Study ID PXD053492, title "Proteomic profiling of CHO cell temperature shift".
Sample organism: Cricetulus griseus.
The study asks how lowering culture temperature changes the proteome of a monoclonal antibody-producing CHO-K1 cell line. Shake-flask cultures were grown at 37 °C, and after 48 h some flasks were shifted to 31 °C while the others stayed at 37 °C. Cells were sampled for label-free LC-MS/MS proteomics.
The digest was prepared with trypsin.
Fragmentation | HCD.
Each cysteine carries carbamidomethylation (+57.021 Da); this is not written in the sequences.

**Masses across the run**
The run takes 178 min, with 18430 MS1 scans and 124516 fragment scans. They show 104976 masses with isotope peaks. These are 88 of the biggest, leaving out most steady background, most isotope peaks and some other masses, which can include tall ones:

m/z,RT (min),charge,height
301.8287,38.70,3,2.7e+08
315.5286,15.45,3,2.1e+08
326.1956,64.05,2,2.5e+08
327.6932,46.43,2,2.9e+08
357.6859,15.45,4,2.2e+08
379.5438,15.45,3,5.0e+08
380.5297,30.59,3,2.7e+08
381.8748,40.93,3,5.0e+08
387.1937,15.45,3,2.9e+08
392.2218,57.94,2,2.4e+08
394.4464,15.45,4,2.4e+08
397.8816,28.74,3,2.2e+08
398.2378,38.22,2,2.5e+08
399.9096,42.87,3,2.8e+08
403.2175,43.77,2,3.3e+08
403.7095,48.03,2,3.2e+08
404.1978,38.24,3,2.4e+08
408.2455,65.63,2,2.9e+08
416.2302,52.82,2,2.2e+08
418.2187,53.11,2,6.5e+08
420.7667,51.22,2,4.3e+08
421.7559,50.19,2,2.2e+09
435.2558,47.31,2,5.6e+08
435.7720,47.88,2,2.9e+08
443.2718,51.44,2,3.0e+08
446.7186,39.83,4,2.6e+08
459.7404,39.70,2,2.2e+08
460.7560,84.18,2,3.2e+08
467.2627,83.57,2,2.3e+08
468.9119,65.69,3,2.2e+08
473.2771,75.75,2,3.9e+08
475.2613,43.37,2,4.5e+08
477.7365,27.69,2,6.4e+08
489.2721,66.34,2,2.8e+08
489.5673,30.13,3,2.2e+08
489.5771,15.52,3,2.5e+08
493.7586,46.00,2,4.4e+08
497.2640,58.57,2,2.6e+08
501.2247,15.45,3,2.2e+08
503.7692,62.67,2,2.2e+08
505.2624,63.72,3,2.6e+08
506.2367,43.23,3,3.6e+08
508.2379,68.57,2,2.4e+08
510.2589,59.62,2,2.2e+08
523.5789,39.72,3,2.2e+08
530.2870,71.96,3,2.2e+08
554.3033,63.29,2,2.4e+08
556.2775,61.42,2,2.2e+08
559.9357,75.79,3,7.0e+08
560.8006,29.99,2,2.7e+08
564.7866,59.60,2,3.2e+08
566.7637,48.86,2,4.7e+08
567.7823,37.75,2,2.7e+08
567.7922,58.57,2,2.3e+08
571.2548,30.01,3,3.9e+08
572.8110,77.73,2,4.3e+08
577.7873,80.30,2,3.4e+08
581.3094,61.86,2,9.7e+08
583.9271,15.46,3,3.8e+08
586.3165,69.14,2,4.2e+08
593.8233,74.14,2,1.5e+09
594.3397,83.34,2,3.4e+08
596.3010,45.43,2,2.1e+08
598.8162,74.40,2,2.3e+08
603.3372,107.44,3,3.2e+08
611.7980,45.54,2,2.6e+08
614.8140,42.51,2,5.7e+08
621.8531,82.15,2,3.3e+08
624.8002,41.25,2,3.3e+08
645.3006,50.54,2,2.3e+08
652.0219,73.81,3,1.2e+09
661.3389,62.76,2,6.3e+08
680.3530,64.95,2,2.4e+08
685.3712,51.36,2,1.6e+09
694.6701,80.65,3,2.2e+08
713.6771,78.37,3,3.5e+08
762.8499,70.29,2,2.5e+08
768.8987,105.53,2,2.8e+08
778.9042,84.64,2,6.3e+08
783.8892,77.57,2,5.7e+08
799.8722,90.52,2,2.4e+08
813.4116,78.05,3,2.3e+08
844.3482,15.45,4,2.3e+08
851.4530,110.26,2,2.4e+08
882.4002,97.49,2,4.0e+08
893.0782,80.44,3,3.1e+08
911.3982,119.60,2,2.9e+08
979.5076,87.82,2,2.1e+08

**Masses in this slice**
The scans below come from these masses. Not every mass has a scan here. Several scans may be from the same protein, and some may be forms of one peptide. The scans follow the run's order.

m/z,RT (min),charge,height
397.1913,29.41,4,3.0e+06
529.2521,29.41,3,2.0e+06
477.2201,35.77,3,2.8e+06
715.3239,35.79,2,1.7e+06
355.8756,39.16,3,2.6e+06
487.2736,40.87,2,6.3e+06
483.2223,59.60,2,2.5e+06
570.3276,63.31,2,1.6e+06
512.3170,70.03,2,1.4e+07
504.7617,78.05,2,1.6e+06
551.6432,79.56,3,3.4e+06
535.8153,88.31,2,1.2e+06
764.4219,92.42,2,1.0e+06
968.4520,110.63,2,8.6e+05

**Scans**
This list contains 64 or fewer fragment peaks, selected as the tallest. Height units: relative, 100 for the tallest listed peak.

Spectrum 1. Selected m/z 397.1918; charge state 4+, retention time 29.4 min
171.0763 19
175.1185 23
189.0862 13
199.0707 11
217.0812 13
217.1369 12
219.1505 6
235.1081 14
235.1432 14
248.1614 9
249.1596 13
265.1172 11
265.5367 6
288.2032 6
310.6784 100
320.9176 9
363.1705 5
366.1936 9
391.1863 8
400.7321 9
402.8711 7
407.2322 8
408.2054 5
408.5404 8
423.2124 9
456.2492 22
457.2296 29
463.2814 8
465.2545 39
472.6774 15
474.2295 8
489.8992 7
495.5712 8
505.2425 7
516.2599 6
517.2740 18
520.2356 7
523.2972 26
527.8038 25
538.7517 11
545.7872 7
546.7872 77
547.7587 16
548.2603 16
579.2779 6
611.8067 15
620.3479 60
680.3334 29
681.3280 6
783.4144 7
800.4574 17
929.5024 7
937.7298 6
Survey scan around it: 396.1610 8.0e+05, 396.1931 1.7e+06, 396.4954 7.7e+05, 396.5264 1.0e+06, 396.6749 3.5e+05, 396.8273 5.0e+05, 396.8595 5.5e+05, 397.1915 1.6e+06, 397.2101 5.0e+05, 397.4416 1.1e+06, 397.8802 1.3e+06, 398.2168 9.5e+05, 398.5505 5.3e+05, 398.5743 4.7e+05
Peptide: TDFKEESEPGYKR
Match confidence: secure, 99%
Peak labels: 310.6784 y5^2+, 620.3479 y5, 457.2296 y11^3+, 523.2972 y4, 175.1185 y1, 548.2603 y9^2+ M+1, 547.7587 y9^2+, 611.8067 y10^2+, 189.0862 a2, 217.0812 b2, 538.7517 y9-H2O^2+, 199.0707 b2-H2O, 366.1936 y6-H2O^2+, 474.2295 b4-H2O, 495.5712 y12^3+, 520.2356 internal-DFKE, 408.2054 y10^3+

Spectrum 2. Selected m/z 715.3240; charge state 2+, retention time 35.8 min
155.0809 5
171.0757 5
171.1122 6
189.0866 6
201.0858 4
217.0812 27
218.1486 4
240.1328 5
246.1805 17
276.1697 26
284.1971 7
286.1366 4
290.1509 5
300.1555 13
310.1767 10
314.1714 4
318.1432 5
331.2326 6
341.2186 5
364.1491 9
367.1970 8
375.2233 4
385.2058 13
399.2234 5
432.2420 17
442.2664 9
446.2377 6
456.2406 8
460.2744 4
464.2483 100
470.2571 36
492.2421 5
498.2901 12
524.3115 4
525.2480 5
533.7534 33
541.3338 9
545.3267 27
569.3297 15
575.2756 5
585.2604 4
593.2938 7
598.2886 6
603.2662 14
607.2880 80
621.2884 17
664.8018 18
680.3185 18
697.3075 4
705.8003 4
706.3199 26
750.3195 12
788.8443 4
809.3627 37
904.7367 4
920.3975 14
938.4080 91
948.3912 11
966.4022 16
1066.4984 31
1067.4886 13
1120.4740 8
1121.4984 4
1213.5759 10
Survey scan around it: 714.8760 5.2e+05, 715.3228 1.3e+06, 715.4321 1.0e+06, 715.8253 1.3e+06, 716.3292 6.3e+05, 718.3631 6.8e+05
Compared with scan 1, this peptide measures about 156.10 Da lighter. Shared peaks include scan 1's b2. Shifted by that mass, divided by the ion's charge: scan 1's y4 to 367.1970 (y3 here), y5 to 464.2483 (y4 here), y10^2+ to 533.7534 (y9^2+ here).
Peptide: TDFKEESEPGYK
Match confidence: secure, 99%
Peak labels: 464.2483 y4, 938.4080 y8, 607.2880 y10^2+, 809.3627 y7, 533.7534 y9^2+, 1066.4984 y9, 217.0812 b2, 276.1697 internal-FK, 706.3199 parent-H2O^2+, 680.3185 y6, 664.8018 y11^2+, 621.2884 b5, 966.4022 b8, 920.3975 y8-H2O, 750.3195 b6, 948.3912 b8-H2O, 1213.5759 y10, 310.1767 y2, 364.1491 b3, 367.1970 y3, 1120.4740 b10, 593.2938 y5, 189.0866 a2, 598.2886 y10-H2O^2+, 446.2377 y4-H2O, 525.2480 y9-NH3^2+, 575.2756 y5-H2O, 155.0809 internal-PG, 318.1432 internal-PGY, 492.2421 b4

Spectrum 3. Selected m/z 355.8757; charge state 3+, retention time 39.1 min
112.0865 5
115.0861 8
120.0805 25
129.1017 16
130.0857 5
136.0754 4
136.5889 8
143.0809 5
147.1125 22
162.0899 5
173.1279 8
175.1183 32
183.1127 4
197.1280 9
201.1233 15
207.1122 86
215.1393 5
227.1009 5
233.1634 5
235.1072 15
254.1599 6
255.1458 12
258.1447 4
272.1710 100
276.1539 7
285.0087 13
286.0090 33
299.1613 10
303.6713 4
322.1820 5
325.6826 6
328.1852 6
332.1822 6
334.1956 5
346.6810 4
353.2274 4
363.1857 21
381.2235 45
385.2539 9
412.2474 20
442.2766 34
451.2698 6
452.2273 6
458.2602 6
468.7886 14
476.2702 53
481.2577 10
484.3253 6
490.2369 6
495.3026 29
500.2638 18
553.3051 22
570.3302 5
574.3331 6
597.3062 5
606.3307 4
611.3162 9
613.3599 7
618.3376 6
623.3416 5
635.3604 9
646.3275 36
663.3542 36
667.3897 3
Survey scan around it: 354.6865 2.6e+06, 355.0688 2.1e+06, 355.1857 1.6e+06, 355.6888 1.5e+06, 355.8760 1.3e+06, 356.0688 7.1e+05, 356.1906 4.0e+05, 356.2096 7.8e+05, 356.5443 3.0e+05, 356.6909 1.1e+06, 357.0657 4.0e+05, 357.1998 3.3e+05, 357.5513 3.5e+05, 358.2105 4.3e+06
Peptide: ELRPQGLPR
Match confidence: secure, 99%
Peak labels: 272.1710 y2, 381.2235 b3-H2O, 663.3542 b6-H2O, 442.2766 y4, 175.1183 y1, 495.3026 internal-LRPQ, 553.3051 y5-NH3, 412.2474 y7^2+, 468.7886 y8^2+, 255.1458 y2-NH3, 385.2539 y3, 136.5889 y2^2+, 254.1599 y2-H2O, 325.6826 y6-NH3^2+, 332.1822 b6-H2O^2+, 215.1393 a2, 112.0865 R-NH3 immonium, 570.3302 y5, 334.1956 y6^2+, 303.6713 b5-H2O^2+, 606.3307 b5-H2O, 667.3897 y6

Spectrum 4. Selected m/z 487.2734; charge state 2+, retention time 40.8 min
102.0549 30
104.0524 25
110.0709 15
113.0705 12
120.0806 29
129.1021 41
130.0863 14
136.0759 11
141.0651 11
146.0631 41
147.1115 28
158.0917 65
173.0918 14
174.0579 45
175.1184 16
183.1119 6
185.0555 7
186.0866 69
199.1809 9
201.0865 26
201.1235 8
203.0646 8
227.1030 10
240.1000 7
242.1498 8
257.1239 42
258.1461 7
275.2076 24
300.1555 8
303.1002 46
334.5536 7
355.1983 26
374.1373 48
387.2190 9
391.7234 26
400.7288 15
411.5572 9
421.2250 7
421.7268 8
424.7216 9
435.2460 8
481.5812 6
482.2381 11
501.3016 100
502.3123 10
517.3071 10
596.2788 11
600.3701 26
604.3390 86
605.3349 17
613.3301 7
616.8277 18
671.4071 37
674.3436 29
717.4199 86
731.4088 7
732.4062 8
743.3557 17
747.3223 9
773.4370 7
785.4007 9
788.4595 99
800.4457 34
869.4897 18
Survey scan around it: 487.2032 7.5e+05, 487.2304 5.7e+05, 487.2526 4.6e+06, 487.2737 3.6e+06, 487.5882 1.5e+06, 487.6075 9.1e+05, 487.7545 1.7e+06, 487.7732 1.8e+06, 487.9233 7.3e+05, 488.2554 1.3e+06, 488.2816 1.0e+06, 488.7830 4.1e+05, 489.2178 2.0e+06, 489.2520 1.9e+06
Peptide: NAALSTQLR
Match confidence: secure, 99%
Peak labels: 788.4595 y7, 604.3390 y5, 717.4199 y6, 186.0866 b2, 158.0917 a2, 257.1239 b3, 175.1184 y1, 517.3071 y4, 240.1000 b3-NH3

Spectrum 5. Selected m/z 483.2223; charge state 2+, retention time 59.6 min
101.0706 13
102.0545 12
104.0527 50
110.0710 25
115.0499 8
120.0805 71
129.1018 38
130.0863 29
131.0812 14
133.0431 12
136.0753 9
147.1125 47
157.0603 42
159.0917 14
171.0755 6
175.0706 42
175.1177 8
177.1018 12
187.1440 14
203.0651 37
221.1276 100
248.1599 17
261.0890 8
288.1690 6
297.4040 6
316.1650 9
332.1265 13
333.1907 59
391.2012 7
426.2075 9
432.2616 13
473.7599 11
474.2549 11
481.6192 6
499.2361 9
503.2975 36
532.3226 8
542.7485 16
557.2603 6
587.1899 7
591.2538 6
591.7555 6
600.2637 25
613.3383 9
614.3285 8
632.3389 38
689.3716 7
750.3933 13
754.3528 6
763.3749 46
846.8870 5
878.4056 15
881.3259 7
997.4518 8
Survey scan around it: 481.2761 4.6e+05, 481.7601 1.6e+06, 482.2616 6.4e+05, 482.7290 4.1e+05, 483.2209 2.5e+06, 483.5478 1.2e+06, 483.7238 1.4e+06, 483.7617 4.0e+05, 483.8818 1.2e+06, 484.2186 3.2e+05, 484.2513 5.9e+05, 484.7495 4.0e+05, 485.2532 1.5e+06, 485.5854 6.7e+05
Peptide: SDMEAVWK
Match confidence: secure, 99%
Peak labels: 333.1907 y2, 104.0527 M immonium, 147.1125 y1, 763.3749 y6, 175.0706 a2, 129.1018 y1-H2O, 632.3389 y5, 203.0651 b2, 503.2975 y4, 130.0863 y1-NH3, 878.4056 y7, 159.0917 W immonium, 432.2616 y3, 332.1265 internal-MEA, 102.0545 E immonium, 316.1650 y2-NH3, 261.0890 internal-ME, 614.3285 y5-H2O

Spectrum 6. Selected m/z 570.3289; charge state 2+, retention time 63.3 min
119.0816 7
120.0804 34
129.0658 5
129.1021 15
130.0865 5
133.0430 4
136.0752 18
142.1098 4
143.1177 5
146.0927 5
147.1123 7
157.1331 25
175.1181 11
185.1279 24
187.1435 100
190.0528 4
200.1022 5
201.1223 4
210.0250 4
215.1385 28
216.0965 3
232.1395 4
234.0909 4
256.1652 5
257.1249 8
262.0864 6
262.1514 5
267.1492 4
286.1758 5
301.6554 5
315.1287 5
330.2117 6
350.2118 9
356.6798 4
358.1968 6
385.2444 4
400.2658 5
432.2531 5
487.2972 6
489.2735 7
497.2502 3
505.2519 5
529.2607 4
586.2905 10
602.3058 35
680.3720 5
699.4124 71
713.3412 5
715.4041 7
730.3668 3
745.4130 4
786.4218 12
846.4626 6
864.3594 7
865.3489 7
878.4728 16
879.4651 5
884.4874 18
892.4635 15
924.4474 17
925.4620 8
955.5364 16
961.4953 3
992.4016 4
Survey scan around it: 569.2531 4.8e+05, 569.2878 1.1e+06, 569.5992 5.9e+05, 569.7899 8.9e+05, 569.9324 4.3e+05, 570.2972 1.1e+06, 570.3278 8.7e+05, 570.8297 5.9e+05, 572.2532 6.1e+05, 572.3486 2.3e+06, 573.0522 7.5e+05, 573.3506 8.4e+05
Peptide: ALAGQPLGSLGR
Match confidence: secure, 99%
Peak labels: 699.4124 y7, 157.1331 a2, 185.1279 b2, 884.4874 y9, 955.5364 y10, 175.1181 y1, 350.2118 y7^2+, 257.1249 internal-AGQ, 489.2735 y5, 256.1652 b3, 432.2531 y4, 232.1395 y2

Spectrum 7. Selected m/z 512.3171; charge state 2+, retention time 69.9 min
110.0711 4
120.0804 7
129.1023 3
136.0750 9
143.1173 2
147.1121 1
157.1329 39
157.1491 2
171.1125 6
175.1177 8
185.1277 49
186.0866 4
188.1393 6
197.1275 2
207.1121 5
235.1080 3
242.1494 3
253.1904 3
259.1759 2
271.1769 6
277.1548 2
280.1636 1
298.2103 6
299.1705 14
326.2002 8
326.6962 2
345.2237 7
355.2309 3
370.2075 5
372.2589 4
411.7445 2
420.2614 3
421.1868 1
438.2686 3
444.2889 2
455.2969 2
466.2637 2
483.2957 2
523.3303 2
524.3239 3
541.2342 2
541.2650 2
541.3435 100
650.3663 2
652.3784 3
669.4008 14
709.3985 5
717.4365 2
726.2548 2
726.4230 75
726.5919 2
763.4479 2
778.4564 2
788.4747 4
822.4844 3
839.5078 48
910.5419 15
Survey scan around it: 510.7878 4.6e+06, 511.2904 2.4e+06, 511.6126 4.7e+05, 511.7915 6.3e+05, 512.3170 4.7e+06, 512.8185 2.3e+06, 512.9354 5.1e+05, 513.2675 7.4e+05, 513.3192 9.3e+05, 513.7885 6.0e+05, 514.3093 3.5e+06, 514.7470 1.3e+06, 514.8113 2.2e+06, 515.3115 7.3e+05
Peptide: LALGQPVGLR
Match confidence: secure, 99%
Peak labels: 541.3435 y5, 726.4230 y7, 185.1277 b2, 839.5078 y8, 157.1329 a2, 910.5419 y9, 669.4008 y6, 299.1705 internal-LGQ, 175.1177 y1, 345.2237 y3, 271.1769 y5^2+, 298.2103 b3, 171.1125 internal-LG, 709.3985 y7-NH3, 370.2075 internal-ALGQ, 186.0866 internal-GQ, 524.3239 y5-NH3, 355.2309 b4, 242.1494 internal-ALG, 822.4844 y8-NH3, 652.3784 y6-NH3, 420.2614 y8^2+, 197.1275 internal-PV, 483.2957 b5, 444.2889 y4, 466.2637 b5-NH3, 455.2969 a5, 143.1173 internal-LG-CO, 326.6962 y6-NH3^2+, 411.7445 y8-NH3^2+

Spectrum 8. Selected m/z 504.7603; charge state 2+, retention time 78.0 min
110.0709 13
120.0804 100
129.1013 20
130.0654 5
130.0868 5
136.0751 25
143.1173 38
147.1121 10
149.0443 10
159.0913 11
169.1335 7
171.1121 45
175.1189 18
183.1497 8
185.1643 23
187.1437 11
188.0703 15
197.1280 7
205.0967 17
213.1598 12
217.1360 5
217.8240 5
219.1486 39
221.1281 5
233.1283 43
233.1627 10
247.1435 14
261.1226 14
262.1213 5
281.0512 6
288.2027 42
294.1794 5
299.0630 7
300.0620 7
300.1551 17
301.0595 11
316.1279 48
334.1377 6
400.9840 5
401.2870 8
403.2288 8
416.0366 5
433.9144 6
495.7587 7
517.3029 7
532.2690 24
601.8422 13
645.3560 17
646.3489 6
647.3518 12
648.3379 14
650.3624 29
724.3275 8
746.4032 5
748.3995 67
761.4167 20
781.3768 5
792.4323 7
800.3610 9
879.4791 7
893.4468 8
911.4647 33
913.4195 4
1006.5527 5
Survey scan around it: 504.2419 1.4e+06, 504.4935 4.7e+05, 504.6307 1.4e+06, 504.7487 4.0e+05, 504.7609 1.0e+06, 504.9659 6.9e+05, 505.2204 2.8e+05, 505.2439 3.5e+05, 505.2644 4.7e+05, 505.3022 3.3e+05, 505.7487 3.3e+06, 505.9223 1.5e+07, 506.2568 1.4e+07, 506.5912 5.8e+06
Peptide: PYTMDLLR
Match confidence: secure, 99%
Peak labels: 748.3995 y6, 233.1283 a2, 288.2027 y2, 911.4647 y7, 136.0751 Y immonium, 175.1189 y1, 261.1226 b2, 647.3518 y5, 893.4468 y7-H2O, 401.2870 y3, 495.7587 parent-H2O^2+

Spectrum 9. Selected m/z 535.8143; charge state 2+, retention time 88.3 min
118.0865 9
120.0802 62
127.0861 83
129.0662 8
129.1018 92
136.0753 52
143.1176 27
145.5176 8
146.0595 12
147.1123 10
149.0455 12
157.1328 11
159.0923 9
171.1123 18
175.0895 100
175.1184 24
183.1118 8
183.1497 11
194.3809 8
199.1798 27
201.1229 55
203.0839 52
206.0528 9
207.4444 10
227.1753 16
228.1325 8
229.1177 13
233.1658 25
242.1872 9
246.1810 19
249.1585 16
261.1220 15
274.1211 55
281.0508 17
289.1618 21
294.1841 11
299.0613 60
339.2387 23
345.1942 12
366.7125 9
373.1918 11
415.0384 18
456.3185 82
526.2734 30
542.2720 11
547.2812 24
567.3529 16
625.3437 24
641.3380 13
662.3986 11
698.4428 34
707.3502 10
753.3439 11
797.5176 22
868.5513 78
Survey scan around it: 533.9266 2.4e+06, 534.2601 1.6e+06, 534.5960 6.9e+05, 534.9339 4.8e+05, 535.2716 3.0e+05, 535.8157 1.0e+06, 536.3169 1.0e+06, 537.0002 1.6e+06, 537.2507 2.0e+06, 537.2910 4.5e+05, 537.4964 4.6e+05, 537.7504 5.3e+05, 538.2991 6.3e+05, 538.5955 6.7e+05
Peptide: AMAVLEPLKV
Match confidence: secure, 99%
Peak labels: 175.0895 a2, 456.3185 y4, 868.5513 y8, 274.1211 b3, 203.0839 b2, 698.4428 y6, 339.2387 internal-PLK, 797.5176 y7, 246.1810 y2, 567.3529 y5-H2O, 345.1942 a4, 373.1918 b4, 118.0865 y1

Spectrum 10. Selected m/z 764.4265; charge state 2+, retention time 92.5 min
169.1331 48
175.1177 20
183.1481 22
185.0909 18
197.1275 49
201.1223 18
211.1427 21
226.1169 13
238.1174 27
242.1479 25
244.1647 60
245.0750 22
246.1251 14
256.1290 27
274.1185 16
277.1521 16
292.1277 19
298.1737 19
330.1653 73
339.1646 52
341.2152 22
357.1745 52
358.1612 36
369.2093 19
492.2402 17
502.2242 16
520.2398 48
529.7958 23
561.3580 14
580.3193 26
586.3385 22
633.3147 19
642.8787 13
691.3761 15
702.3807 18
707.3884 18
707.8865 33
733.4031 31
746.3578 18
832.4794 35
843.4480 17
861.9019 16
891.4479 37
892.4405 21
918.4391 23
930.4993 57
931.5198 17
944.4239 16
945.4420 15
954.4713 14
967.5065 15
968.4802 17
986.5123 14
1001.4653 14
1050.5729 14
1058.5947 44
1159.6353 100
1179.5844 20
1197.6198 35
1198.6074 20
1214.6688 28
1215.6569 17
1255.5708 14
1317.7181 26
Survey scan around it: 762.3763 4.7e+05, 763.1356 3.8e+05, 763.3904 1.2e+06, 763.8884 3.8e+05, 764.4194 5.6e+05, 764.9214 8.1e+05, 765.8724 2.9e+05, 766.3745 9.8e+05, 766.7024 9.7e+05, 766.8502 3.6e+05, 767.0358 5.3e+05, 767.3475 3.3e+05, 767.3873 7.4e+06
Peptide: LPSAPMVVGDSTILK
Match confidence: secure, 99%
Peak labels: 1159.6353 y11, 832.4794 y8, 707.8865 y14^2+, 733.4031 y7, 256.1290 internal-PSA, 238.1174 internal-PSA-H2O, 580.3193 y11^2+, 1317.7181 y13, 341.2152 a4, 183.1481 a2, 211.1427 b2, 369.2093 b4, 298.1737 b3, 967.5065 b10, 561.3580 y5

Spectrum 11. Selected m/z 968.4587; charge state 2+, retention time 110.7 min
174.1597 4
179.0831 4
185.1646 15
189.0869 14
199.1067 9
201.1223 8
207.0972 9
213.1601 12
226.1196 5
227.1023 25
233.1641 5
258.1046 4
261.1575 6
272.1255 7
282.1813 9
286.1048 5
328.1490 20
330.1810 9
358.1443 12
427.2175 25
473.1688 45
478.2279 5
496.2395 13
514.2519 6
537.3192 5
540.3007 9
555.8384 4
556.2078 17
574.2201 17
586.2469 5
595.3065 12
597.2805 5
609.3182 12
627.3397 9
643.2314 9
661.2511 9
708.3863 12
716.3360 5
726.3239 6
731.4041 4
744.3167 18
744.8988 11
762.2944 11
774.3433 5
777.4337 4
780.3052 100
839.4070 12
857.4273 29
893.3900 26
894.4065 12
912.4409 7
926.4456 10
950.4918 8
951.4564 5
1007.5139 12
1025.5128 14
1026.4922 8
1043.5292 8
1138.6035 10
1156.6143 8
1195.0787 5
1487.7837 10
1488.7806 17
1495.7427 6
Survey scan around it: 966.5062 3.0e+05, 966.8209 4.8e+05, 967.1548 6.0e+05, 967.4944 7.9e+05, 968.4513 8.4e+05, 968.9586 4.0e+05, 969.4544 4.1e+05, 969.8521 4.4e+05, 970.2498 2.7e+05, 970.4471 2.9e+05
Peptide: LSVPTEVSTEIPEMDTST
Match confidence: probable, 90%
Peak labels: 780.3052 y7, 473.1688 internal-PEMD, 893.3900 y8, 427.2175 internal-VPTE, 328.1490 internal-PTE, 574.2201 internal-PEMDT, 189.0869 y2-H2O, 1025.5128 b10-H2O, 708.3863 b7-H2O, 358.1443 internal-PEM, 609.3182 b6-H2O, 762.2944 y7-H2O, 1138.6035 b11-H2O, 282.1813 b3-H2O, 627.3397 b6, 207.0972 y2, 661.2511 internal-PEMDTS, 201.1223 b2, 1156.6143 b11, 1043.5292 b10, 514.2519 internal-PTEVS, 1495.7427 b14-H2O

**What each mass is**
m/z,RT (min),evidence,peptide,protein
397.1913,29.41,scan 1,TDFKEESEPGYKR,Glutamine--tRNA ligase (A0A061I7C5)
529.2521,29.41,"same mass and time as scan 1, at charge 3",TDFKEESEPGYKR,Glutamine--tRNA ligase (A0A061I7C5)
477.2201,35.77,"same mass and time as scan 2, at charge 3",TDFKEESEPGYK,Glutamine--tRNA ligase (A0A061I7C5)
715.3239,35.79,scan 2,TDFKEESEPGYK,Glutamine--tRNA ligase (A0A061I7C5)
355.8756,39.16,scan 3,ELRPQGLPR,Znf593
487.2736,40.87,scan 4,NAALSTQLR,Glutamine--tRNA ligase (A0A061I7C5)
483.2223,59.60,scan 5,SDMEAVWK,Vapa
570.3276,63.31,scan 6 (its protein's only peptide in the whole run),ALAGQPLGSLGR,Ncbp2as2 (rests on one peptide)
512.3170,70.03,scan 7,LALGQPVGLR,Glutamine--tRNA ligase (A0A061I7C5)
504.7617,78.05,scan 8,PYTMDLLR,Glutamine--tRNA ligase (A0A061I7C5)
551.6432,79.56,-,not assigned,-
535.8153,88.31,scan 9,AMAVLEPLKV,Glutamine--tRNA ligase (A0A061I7C5)
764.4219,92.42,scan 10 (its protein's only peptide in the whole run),LPSAPMVVGDSTILK,Ngly1 (rests on one peptide)
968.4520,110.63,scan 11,LSVPTEVSTEIPEMDTST,Znf593

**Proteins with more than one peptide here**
- Scans 1, 2, 4, 7, 8 and 9: 6 peptides of Glutamine--tRNA ligase (H671_4g13282, A0A061I7C5). These scans cover residues 26-34, 266-273, 601-610 and 650-672 of its 808 residues.
- Scans 3 and 11: 2 peptides of Zinc finger protein 593 (Znf593, G3I3E0). These scans cover residues 34-42 and 117-134 of its 134 residues.